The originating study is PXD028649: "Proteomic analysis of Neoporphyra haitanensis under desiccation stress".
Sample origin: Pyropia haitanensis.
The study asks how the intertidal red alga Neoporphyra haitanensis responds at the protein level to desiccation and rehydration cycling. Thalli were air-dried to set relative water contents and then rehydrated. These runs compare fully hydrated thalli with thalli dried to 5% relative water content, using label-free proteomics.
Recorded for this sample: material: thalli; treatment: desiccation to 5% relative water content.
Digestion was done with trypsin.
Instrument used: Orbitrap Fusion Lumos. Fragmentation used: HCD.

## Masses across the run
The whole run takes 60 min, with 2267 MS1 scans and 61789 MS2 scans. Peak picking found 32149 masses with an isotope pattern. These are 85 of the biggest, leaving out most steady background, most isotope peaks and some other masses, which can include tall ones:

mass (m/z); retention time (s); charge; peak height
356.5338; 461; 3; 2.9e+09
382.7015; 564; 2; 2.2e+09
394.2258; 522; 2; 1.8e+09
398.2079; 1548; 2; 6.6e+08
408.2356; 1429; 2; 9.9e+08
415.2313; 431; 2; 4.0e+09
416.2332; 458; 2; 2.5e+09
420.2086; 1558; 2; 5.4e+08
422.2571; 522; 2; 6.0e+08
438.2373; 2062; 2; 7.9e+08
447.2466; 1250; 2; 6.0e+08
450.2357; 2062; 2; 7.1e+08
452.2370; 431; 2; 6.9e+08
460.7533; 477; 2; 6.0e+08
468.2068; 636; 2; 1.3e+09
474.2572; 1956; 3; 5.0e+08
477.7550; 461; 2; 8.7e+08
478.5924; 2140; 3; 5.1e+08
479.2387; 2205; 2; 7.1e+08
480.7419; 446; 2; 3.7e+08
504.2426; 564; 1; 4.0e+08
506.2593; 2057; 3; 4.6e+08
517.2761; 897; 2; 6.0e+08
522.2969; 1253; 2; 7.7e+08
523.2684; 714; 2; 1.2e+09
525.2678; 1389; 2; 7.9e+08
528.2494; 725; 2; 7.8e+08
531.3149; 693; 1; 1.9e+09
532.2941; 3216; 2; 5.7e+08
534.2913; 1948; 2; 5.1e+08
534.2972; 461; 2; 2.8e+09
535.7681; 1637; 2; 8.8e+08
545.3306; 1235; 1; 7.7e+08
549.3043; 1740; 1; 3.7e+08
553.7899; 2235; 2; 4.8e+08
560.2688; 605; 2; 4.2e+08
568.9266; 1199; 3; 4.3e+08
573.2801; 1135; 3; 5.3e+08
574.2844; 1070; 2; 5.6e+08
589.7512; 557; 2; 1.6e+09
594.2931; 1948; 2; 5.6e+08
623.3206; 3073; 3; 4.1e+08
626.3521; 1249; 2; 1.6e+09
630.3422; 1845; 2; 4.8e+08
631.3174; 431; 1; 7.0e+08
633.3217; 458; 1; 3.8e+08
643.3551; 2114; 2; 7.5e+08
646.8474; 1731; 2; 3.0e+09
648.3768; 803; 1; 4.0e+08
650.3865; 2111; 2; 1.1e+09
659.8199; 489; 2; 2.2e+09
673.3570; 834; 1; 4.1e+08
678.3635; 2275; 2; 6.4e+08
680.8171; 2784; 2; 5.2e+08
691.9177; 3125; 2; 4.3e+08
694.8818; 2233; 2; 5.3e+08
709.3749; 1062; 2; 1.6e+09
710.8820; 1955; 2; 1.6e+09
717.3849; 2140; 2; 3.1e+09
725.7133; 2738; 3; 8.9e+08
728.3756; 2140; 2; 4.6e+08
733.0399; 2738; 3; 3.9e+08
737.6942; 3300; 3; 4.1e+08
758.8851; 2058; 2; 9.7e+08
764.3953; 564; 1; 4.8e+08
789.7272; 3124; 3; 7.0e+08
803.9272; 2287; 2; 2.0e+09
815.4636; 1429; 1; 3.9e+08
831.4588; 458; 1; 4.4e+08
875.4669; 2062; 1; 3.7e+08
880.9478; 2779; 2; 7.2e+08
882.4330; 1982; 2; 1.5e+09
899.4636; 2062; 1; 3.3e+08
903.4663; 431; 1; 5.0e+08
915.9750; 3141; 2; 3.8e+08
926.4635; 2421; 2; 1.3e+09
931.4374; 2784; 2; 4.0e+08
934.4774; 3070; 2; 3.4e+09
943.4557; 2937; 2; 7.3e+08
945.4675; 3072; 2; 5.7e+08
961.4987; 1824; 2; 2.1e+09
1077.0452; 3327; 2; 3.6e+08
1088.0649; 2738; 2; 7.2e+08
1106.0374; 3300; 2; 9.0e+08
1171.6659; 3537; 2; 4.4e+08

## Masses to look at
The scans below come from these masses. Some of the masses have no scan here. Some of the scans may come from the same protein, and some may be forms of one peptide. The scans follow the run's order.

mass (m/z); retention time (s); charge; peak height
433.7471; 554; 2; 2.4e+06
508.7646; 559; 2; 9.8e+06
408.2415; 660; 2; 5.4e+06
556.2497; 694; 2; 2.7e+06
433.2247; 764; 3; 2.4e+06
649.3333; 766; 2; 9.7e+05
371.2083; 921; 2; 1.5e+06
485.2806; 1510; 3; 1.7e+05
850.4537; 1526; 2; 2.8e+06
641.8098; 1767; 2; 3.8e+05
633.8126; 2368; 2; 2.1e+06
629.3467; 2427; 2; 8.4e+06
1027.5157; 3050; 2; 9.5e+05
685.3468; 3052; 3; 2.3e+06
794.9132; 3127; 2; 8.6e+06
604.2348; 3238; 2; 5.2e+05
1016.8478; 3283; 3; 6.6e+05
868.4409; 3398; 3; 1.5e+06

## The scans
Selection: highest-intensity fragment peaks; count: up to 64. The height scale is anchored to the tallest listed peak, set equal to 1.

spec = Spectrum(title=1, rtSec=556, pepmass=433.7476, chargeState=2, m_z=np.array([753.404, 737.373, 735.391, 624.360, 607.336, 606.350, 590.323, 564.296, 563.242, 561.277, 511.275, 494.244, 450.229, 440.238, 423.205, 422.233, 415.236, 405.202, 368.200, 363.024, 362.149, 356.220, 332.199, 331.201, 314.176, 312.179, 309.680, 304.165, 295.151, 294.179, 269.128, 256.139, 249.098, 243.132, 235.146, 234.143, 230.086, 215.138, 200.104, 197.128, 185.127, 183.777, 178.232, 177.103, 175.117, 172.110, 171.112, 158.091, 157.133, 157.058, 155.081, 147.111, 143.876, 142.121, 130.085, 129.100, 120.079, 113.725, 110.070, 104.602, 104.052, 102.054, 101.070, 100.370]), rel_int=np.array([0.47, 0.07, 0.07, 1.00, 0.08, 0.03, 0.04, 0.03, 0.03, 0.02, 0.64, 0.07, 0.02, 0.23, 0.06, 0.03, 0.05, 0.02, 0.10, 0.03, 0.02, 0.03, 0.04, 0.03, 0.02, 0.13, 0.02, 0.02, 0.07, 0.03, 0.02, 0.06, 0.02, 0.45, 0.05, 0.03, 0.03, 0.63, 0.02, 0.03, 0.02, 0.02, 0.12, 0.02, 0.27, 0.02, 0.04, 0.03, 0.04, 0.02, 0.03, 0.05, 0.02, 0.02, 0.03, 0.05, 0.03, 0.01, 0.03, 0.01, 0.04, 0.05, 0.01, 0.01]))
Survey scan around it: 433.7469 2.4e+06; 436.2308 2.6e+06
Assignments: 175.117 y1 +R, 312.179 y2 +H, 440.238 y3 +Q, 511.275 y4 +A, 256.139 y4++, 624.360 y5 +L, 753.404 y6 +E, 243.132 b2 +LE, 356.220 b3 +L, 158.091 y1-NH3, 295.151 y2-NH3, 494.244 y4-NH3, 607.336 y5-NH3, 735.391 y6-H2O, 368.200 y6-H2O++, 215.138 a2, 172.110 internal AQ-CO, 200.104 internal AQ, 102.054 immonium E, 110.070 immonium H
Top hit: LELAQHR (firm)

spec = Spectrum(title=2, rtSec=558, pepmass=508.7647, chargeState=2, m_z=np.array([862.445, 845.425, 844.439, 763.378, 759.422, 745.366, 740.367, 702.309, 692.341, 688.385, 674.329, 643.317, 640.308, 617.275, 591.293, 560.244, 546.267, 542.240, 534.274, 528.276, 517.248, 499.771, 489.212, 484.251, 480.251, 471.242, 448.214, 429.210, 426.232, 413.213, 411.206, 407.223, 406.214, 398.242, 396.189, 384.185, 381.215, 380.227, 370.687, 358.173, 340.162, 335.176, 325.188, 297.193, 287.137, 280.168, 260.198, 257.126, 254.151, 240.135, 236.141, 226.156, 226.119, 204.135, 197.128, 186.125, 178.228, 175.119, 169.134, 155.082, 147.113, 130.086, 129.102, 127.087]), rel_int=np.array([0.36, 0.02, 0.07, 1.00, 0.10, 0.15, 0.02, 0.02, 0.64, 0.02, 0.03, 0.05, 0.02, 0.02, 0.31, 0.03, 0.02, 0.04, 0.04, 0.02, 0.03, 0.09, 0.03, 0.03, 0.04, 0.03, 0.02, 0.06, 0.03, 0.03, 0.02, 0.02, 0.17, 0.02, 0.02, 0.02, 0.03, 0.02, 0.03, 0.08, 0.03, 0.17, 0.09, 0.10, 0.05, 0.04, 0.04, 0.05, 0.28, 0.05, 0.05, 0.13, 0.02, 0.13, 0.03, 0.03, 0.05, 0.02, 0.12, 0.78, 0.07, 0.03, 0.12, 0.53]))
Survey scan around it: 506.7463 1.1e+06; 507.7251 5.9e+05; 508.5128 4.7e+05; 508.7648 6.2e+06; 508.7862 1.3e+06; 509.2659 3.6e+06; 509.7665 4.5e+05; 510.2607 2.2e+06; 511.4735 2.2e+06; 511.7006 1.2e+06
Assignments: 147.113 y1 +K, 204.135 y2 +G, 335.176 y3 +M, 406.214 y4 +A, 534.274 y5 +Q, 591.293 y6 +G, 692.341 y7 +T, 763.378 y8 +A, 862.445 y9 +V, 480.251 y10++ +P, 155.082 b2 +GP, 254.151 b3 +V, 325.188 b4 +A, 426.232 b5 +T, 129.102 y1-H2O, 130.086 y1-NH3, 186.125 y2-H2O, 517.248 y5-NH3, 674.329 y7-H2O, 745.366 y8-H2O, 844.439 y9-H2O, 845.425 y9-NH3, 236.141 b3-H2O, 127.087 a2, 226.156 a3, 297.193 a4, 398.242 a5, 169.134 internal PV-CO, 197.128 internal PV, 257.126 internal GQA, 287.137 internal TGQ, 358.173 internal ATGQ
Top hit: GPVATGQAMGK (firm)

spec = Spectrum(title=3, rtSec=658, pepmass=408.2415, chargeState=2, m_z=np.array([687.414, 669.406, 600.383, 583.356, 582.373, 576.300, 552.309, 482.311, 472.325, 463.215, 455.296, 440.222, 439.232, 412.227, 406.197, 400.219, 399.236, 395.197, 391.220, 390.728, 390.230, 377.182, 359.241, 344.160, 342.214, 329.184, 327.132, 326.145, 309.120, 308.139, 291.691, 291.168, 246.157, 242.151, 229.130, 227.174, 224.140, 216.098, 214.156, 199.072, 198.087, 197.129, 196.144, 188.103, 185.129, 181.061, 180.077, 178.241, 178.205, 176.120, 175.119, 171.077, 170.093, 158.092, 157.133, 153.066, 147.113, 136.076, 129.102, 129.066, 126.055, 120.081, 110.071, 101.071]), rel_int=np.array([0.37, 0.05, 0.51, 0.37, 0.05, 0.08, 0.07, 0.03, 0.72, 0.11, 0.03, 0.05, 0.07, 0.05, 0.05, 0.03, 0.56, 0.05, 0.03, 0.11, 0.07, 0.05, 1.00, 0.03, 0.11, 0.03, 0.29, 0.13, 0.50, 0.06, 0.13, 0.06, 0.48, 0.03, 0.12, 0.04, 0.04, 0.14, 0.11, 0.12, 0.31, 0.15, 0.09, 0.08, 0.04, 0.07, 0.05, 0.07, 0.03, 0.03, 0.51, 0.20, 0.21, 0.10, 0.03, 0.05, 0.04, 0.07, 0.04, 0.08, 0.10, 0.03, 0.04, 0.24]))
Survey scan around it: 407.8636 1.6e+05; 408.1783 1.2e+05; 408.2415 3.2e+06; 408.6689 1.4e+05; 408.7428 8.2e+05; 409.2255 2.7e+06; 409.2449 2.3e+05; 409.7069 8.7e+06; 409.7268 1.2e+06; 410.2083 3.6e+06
Assignments: 175.119 y1 +R, 246.157 y2 +A, 359.241 y3 +L, 472.325 y4 +I, 600.383 y5 +Q, 687.414 y6 +S, 216.098 b2 +QS, 344.160 b3 +Q, 158.092 y1-NH3, 229.130 y2-NH3, 342.214 y3-NH3, 455.296 y4-NH3, 583.356 y5-NH3, 669.406 y6-H2O, 198.087 b2-H2O, 199.072 b2-NH3, 326.145 b3-H2O, 327.132 b3-NH3, 439.232 b4-H2O, 552.309 b5-H2O, 101.071 a1, 188.103 a2, 399.236 precursor-H2O++, 157.133 internal LA-CO, 185.129 internal LA, 214.156 internal QI-CO, 227.174 internal IL, 242.151 internal QI, 329.184 internal SQI, 176.120 y1 13C
Top hit: QSQILAR (firm)

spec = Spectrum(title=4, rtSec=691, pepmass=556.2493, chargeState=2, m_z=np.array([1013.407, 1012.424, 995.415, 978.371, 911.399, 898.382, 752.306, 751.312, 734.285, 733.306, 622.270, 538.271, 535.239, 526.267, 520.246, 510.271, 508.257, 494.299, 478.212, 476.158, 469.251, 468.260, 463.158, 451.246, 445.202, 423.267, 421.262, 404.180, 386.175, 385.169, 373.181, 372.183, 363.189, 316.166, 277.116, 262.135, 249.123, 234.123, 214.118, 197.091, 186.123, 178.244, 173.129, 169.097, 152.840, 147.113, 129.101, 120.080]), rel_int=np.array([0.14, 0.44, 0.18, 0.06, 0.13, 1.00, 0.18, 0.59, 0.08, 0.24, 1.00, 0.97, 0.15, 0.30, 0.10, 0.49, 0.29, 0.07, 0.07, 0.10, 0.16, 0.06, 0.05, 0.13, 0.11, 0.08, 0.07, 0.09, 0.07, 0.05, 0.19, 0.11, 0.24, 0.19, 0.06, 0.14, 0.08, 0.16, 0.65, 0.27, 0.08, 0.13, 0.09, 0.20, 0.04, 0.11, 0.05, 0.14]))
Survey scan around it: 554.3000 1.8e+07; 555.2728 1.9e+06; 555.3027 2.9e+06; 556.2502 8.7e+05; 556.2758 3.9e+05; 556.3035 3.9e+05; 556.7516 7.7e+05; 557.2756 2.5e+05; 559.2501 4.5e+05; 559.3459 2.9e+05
Assignments: 147.113 y1 +K, 262.135 y2 +D, 363.189 y3 +T, 478.212 y4 +D, 535.239 y5 +G, 622.270 y6 +S, 751.312 y7 +E, 898.382 y8 +F, 1012.424 y9 +N, 214.118 b2 +VN, 129.101 y1-H2O, 733.306 y7-H2O, 734.285 y7-NH3, 995.415 y9-NH3, 197.091 b2-NH3, 186.123 a2, 249.123 internal FE-CO, 277.116 internal FE, 120.080 immonium F
Top hit: VNFESGDTDK (firm)

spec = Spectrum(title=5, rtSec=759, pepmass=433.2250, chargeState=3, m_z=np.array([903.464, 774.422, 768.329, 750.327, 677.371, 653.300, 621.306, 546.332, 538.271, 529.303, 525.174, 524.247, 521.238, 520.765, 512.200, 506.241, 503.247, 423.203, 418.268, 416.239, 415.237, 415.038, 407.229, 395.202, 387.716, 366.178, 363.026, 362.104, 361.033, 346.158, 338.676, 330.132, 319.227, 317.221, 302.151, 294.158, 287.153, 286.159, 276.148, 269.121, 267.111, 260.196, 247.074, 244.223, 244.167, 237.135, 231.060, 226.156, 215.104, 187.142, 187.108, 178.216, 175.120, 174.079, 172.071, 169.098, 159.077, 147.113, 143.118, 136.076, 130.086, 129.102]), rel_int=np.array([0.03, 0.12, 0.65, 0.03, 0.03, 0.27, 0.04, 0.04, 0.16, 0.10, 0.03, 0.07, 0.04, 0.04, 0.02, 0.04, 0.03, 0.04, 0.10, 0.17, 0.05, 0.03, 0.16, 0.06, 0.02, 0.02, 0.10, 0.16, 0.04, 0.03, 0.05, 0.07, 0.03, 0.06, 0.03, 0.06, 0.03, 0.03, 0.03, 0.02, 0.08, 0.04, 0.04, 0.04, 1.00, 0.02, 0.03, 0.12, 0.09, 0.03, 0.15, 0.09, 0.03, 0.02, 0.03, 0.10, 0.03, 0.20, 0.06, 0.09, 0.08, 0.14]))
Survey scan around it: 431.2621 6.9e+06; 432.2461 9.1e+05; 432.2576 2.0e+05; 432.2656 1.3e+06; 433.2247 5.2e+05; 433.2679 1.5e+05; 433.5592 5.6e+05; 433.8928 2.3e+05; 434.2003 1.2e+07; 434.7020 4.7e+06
Assignments: 147.113 y1 +K, 260.196 y2 +L, 317.221 y3 +G, 418.268 y4 +T, 546.332 y5 +Q, 677.371 y6 +M, 774.422 y7 +P, 387.716 y7++, 903.464 y8 +E, 520.765 y9++ +H, 159.077 b2 +TG, 395.202 b4 +VH, 524.247 b5 +E, 621.306 b6 +P, 129.102 y1-H2O, 130.086 y1-NH3, 529.303 y5-NH3, 506.241 b5-H2O, 302.151 b6-H2O++, 294.158 internal GVH, 366.178 internal VHE, 423.203 internal GVHE
Top hit: TGVHEPMQTGLK (firm)

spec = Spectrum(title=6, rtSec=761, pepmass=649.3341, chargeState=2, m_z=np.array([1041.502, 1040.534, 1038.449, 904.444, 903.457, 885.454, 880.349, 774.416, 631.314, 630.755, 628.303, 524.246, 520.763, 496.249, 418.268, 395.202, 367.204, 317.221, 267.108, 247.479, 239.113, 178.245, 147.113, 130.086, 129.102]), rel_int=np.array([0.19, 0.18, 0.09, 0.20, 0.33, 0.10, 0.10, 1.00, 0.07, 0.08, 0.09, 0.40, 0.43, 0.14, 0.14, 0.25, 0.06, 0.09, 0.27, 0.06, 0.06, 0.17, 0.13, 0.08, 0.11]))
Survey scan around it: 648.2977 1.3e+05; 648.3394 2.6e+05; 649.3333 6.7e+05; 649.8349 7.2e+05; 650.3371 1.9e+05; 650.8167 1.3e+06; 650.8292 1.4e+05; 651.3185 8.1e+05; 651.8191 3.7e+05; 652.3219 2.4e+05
Same neutral mass as scan 5, in a different charge state and at about the same time. The peaks in common include that scan's b4, b5, y1, y3, y4, y7, y8 and y9++.
Assignments: 147.113 y1 +K, 317.221 y3 +GL, 418.268 y4 +T, 774.416 y7 +PMQ, 903.457 y8 +E, 1040.534 y9 +H, 520.763 y9++, 395.202 b4, 524.246 b5 +E, 1038.449 b10, 129.102 y1-H2O, 130.086 y1-NH3, 885.454 y8-H2O, 496.249 a5, 239.113 internal HE-CO, 267.108 internal HE
Top hit: TGVHEPMQTGLK (firm)

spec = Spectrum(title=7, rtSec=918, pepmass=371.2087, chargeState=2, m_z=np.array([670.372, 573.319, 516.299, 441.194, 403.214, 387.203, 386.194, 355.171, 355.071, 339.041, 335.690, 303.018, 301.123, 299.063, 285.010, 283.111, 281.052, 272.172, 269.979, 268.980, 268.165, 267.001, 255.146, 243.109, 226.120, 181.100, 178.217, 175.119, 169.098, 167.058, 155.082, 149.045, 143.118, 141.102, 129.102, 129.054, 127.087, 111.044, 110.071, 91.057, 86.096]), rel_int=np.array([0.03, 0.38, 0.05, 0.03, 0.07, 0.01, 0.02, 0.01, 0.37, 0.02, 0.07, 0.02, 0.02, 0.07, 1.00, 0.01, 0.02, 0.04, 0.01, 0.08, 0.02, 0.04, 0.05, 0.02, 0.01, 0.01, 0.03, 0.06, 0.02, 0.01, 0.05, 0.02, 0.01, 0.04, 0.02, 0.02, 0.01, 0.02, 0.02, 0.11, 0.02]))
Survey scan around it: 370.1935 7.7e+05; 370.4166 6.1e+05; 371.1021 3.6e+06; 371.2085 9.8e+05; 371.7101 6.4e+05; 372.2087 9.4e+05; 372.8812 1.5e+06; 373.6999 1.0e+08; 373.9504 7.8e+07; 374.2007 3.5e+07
Assignments: 175.119 y1 +R, 272.172 y2 +P, 403.214 y3 +M, 516.299 y4 +I, 573.319 y5 +G, 670.372 y6 +P, 335.690 y6++, 169.098 b2 +AP, 226.120 b3 +G, 255.146 y2-NH3, 141.102 a2, 268.165 internal PGI, 86.096 immonium L/I
Top hit: APGIMPR (firm)

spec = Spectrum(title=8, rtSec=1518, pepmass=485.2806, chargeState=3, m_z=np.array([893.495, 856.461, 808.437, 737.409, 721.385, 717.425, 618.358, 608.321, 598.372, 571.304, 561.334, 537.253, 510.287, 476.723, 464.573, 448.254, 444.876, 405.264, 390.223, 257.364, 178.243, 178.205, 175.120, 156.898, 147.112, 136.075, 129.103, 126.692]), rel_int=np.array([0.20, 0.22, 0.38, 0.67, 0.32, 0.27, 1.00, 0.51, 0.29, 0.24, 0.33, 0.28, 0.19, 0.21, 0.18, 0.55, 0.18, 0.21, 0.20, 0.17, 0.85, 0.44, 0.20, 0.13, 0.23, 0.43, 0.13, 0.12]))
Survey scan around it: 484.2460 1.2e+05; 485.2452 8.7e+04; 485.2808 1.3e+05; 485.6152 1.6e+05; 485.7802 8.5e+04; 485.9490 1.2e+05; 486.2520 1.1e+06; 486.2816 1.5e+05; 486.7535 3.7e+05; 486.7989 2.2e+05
Assignments: 175.120 y1 +R, 448.254 y4 +SVS, 561.334 y5 +L, 618.358 y6 +G, 717.425 y7 +V, 510.287 b5, 737.409 b7 +IN, 893.495 b9 +VG
Top hit: GQRPAINVGLSVSR (good)

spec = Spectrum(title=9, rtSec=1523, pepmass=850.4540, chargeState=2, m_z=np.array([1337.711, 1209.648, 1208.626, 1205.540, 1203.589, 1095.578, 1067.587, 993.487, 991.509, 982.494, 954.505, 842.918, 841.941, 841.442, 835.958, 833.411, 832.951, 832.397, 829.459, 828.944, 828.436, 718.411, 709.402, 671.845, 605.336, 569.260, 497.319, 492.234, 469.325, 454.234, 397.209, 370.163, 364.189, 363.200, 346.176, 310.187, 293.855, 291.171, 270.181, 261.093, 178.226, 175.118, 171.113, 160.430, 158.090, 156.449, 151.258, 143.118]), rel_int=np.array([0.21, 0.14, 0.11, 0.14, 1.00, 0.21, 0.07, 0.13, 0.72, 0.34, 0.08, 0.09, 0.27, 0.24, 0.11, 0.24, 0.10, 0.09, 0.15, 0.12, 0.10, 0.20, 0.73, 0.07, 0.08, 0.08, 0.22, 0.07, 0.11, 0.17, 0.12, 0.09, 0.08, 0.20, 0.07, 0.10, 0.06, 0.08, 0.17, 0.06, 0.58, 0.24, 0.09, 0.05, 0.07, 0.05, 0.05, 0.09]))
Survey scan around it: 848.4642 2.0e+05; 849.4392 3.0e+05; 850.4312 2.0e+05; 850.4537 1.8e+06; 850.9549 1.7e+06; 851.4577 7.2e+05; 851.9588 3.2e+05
Assignments: no ion series assigned
Top hit: not identified

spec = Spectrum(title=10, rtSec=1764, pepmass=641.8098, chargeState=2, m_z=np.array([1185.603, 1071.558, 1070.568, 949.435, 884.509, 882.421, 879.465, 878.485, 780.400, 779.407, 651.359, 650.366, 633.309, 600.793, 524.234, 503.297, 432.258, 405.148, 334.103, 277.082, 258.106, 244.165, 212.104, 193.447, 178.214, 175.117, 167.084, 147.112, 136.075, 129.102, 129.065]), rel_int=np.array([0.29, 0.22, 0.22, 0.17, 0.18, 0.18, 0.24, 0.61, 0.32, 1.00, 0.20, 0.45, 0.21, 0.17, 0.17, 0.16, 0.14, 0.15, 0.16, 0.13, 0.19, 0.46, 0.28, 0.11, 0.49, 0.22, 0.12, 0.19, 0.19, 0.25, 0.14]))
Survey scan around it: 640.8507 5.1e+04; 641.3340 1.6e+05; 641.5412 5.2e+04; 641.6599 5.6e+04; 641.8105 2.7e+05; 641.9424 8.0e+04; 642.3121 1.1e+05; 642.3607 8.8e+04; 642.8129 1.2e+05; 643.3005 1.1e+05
Assignments: 175.117 y1 +R, 432.258 y4 +SGL, 503.297 y5 +A, 650.366 y6 +F, 779.407 y7 +E, 878.485 y8 +V, 129.065 b2 +AG, 258.106 b3 +E, 405.148 b4 +M[Oxidation]
Top hit: AGEM[Oxidation]VEFASGLR (firm)

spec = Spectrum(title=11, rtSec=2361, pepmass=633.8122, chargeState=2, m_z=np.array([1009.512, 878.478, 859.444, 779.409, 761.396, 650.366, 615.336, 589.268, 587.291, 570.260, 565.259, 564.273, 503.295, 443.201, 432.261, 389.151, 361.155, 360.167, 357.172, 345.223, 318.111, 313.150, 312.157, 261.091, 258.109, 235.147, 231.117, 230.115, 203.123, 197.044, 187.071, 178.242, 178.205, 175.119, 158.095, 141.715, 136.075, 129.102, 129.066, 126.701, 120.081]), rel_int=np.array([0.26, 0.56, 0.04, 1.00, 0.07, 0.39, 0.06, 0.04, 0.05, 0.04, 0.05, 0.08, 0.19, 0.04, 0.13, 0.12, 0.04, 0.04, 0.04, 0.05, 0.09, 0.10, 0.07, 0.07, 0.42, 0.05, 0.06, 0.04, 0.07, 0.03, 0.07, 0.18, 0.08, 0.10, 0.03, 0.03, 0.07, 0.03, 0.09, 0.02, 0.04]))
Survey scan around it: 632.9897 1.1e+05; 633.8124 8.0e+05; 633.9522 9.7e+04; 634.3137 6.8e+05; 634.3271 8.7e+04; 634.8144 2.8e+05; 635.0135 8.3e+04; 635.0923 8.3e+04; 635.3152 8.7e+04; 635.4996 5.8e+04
Against scan 10, this peptide measures about 16.00 Da lighter. The peaks in common include scan 10's b2, b3, y1, y4, y5, y6, y7 and y8. Moved by the same mass: that scan's b4 to 389.151.
Assignments: 175.119 y1 +R, 345.223 y3 +GL, 432.261 y4 +S, 503.295 y5 +A, 650.366 y6 +F, 779.409 y7 +E, 878.478 y8 +V, 1009.512 y9 +M, 129.066 b2 +AG, 258.109 b3 +E, 389.151 b4 +M, 158.095 y1-NH3, 761.396 y7-H2O, 230.115 a3, 361.155 a4, 187.071 internal GE, 203.123 internal MV-CO, 231.117 internal MV, 261.091 internal EM, 318.111 internal GEM, 120.081 immonium F
Top hit: AGEMVEFASGLR (firm)

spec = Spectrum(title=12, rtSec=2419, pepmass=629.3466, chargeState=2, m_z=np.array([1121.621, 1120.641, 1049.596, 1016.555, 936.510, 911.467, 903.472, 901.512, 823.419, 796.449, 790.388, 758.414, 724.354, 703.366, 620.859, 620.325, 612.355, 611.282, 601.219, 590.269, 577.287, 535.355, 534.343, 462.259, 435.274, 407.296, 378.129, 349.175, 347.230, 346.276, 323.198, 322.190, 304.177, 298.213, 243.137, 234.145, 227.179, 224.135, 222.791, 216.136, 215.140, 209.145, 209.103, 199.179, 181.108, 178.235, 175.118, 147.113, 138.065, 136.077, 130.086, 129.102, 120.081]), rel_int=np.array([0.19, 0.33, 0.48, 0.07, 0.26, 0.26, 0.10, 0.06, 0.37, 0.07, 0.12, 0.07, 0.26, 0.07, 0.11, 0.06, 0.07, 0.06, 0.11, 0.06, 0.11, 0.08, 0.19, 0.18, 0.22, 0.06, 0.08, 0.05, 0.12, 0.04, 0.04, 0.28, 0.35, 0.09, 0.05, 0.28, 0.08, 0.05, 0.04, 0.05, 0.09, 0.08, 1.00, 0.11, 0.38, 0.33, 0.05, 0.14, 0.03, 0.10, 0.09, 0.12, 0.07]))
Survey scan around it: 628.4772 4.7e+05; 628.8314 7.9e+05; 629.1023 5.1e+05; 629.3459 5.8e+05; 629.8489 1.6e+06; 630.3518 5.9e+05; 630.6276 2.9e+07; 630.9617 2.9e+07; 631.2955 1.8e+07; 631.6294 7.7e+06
Assignments: 147.113 y1 +K, 234.145 y2 +S, 347.230 y3 +L, 462.259 y4 +D, 577.287 y5 +D, 724.354 y6 +F, 823.419 y7 +V, 936.510 y8 +I, 1049.596 y9 +L, 1120.641 y10 +A, 209.103 b2 +HA, 322.190 b3 +L, 435.274 b4 +I, 534.343 b5 +V, 796.449 b7 +FD, 911.467 b8 +D, 129.102 y1-H2O, 130.086 y1-NH3, 216.136 y2-H2O, 304.177 b3-H2O, 181.108 a2, 227.179 internal LI, 298.213 internal ALI, 378.129 internal FDD, 120.081 immonium F
Top hit: HALIVFDDLSK (firm)

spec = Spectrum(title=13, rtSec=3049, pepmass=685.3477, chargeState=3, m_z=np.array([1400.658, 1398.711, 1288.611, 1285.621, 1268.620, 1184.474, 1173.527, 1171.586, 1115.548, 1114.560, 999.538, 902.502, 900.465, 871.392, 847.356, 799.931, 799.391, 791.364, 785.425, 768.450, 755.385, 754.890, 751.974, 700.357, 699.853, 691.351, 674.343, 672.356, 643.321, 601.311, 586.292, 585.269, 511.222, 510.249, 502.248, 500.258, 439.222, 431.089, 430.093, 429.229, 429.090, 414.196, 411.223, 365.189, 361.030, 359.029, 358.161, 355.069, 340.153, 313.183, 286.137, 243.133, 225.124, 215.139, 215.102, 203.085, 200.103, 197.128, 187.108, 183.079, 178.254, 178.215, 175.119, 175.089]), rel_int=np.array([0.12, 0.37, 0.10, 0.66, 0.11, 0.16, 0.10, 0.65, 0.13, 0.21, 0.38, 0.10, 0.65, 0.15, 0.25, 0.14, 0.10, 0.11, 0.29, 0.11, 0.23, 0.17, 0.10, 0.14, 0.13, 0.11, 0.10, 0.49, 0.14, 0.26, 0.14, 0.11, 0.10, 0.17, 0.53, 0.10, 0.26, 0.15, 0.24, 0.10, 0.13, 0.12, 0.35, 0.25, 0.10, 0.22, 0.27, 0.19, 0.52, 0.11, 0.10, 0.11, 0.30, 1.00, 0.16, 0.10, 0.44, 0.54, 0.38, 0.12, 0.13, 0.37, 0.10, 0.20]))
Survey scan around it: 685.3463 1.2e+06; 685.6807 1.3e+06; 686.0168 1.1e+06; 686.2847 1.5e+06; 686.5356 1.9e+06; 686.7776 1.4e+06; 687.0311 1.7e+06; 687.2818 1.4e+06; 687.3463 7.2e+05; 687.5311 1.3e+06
Assignments: 365.189 y3 +SMK, 502.248 y4 +H, 601.311 y5 +V, 672.356 y6 +A, 785.425 y7 +I, 900.465 y8 +D, 999.538 y9 +V, 1114.560 y10 +D, 1171.586 y11 +G, 586.292 y11++, 1285.621 y12 +N, 643.321 y12++, 1398.711 y13 +L, 699.853 y13++, 799.391 y15++ +AQ, 243.133 b2 +EI, 358.161 b3 +D, 691.351 y13-NH3++, 754.890 y14-H2O++, 755.385 y14-NH3++, 225.124 b2-H2O, 340.153 b3-H2O, 439.222 b4-H2O, 510.249 b5-H2O, 215.139 a2, 187.108 internal DV-CO, 200.103 internal AQ, 215.102 internal DV, 414.196 internal DVAQ, 700.357 y13++ 13C
Top hit: EIDVAQLNGDVDIAVHSMK (firm)

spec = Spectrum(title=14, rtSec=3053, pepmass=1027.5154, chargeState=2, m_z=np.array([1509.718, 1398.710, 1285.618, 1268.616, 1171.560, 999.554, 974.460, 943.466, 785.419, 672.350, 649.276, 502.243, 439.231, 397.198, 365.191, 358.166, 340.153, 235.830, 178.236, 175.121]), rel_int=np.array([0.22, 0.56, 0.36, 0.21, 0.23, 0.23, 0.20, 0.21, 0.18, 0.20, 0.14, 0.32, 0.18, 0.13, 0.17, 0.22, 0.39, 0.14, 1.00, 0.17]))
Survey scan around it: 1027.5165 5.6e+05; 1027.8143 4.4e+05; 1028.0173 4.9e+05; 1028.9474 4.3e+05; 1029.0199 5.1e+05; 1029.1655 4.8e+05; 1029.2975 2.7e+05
Same neutral mass as scan 13, at another charge and at about the same time. The peaks in common include scan 13's b3, y3, y4, y6, y7, y11, y12 and y13.
Assignments: 365.191 y3 +SMK, 502.243 y4 +H, 672.350 y6 +AV, 785.419 y7 +I, 1171.560 y11, 1285.618 y12 +N, 1398.710 y13 +L, 358.166 b3 +EID, 1268.616 y12-NH3, 1509.718 y14-NH3, 340.153 b3-H2O
Top hit: EIDVAQLNGDVDIAVHSMK (good)

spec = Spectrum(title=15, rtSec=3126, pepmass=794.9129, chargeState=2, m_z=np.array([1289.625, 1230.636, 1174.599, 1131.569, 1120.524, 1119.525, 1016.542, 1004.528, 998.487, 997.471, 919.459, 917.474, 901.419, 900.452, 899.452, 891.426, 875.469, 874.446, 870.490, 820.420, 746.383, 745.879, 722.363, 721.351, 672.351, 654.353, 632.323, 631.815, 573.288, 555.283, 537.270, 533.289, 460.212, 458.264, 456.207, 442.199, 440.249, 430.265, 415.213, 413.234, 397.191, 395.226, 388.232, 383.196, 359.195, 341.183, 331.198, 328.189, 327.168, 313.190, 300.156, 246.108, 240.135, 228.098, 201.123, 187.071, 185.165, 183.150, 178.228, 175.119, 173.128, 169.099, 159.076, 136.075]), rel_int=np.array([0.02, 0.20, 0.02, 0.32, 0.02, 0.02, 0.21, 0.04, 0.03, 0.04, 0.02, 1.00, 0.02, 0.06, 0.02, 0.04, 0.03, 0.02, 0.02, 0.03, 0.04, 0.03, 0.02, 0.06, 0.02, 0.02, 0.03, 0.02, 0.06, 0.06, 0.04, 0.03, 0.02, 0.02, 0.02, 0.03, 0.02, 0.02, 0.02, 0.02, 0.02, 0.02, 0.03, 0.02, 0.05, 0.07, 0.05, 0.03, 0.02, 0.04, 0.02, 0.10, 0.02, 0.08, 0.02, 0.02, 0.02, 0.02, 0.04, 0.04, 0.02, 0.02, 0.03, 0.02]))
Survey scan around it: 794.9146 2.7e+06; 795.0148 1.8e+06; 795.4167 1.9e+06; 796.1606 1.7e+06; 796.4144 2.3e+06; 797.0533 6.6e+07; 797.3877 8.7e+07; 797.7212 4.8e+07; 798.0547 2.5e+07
Assignments: 175.119 y1 +R, 533.289 y5, 721.351 y7 +GM, 820.420 y8 +V, 917.474 y9 +P, 1016.542 y10 +V, 1131.569 y11 +D, 1230.636 y12 +V, 159.076 b2 +TG, 246.108 b3 +S, 359.195 b4 +I, 458.264 b5 +V, 573.288 b6 +D, 672.351 b7 +V, 900.452 y9-NH3, 228.098 b3-H2O, 341.183 b4-H2O, 440.249 b5-H2O, 555.283 b6-H2O, 654.353 b7-H2O, 331.198 a4, 430.265 a5, 173.128 internal SI-CO, 201.123 internal SI, 328.189 internal IVD
Top hit: TGSIVDVPVGMGMLGR (firm)

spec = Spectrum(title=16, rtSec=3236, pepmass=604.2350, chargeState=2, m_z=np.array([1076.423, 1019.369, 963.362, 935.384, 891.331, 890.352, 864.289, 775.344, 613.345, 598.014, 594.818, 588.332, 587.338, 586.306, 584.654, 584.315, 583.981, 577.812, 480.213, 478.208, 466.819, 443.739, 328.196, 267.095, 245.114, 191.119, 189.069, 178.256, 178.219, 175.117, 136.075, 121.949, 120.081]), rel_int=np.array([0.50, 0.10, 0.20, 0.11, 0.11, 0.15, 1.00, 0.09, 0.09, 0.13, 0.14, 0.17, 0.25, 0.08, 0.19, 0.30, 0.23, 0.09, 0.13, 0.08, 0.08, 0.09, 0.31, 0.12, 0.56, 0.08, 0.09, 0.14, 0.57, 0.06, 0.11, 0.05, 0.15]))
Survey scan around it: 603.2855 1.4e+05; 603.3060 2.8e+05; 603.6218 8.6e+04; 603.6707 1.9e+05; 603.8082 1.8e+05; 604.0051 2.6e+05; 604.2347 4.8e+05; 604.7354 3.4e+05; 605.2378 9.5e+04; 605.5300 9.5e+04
Assignments: 245.114 y2 +PE, 890.352 y7, 1076.423 y9 +GE, 189.069 b2 +MG, 864.289 b7, 963.362 b8 +V, 120.081 immonium F
Top hit: MGEDFFDVPE with a sodium ion in place of a proton (+21.982 Da) (unlocalised) (good)

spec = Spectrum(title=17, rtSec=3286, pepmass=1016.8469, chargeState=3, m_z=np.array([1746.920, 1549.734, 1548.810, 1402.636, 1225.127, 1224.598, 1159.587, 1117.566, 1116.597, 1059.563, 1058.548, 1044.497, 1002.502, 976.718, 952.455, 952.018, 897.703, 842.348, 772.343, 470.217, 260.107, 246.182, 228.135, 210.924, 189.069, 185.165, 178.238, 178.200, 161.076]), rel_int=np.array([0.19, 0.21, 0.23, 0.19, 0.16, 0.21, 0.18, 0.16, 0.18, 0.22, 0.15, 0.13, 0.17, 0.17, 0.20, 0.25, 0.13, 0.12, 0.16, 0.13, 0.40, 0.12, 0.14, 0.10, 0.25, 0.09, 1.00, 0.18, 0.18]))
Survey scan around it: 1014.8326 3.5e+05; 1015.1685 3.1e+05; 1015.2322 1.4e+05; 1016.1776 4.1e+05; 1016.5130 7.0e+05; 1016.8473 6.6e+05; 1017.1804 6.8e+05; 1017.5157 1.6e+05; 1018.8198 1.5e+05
Assignments: 246.182 y2 +VK, 1746.920 y16, 952.018 y18++ +GV, 1058.548 y20++ +NV, 1159.587 y22++ +SD, 189.069 b2 +GM, 260.107 b3 +A, 1044.497 b20++, 161.076 a2
Top hit: GMALNLESDNVGVVVFGNDRDIAEGDLVK at M+2 (good)

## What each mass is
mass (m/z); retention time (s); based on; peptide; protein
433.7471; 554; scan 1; LELAQHR; Uncharacterized protein (A0ACC3CDJ7)
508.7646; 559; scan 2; GPVATGQAMGK; Uncharacterized protein (A0ACC3C311)
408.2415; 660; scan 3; QSQILAR; Uncharacterized protein (A0ACC3C311)
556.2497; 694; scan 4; VNFESGDTDK; Uncharacterized protein (A0ACC3CDJ7)
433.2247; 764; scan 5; TGVHEPMQTGLK; Uncharacterized protein (A0ACC3CDJ7)
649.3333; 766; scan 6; TGVHEPMQTGLK; Uncharacterized protein (A0ACC3CDJ7)
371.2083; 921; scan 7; APGIMPR; Uncharacterized protein (A0ACC3CDJ7)
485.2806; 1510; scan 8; GQRPAINVGLSVSR; Uncharacterized protein (A0ACC3CDJ7)
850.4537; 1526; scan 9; unlabelled; -
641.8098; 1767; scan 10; AGEM[Oxidation]VEFASGLR; Uncharacterized protein (A0ACC3CDJ7)
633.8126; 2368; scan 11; AGEMVEFASGLR; Uncharacterized protein (A0ACC3CDJ7)
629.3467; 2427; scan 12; HALIVFDDLSK; Uncharacterized protein (A0ACC3CDJ7)
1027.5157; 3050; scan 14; EIDVAQLNGDVDIAVHSMK; Uncharacterized protein (A0ACC3C311)
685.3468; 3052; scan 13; EIDVAQLNGDVDIAVHSMK; Uncharacterized protein (A0ACC3C311)
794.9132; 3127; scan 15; TGSIVDVPVGMGMLGR; Uncharacterized protein (A0ACC3CDJ7)
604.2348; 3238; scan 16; MGEDFFDVPE plus a sodium ion in place of a proton (+21.982 Da), site not determined; Uncharacterized protein (A0ACC3C311)
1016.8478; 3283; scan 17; GMALNLESDNVGVVVFGNDRDIAEGDLVK at M+2; Uncharacterized protein (A0ACC3CDJ7)
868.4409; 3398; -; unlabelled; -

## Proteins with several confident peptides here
- Scans 1, 4, 5, 6, 7, 8, 10, 11, 12, 15 and 17: 9 peptides of Uncharacterized protein (I4F81_010842, A0ACC3CDJ7, Pyropia yezoensis). These scans cover residues 90-130, 132-147, 174-192, 229-238, 304-314, 401-414 and 433-439 of its 553 residues.
- Scans 2, 3, 13, 14 and 16: 4 peptides of Uncharacterized protein (I4F81_006802, A0ACC3C311, Pyropia yezoensis). These scans cover residues 56-74, 124-130, 271-281 and 291-300 of its 300 residues.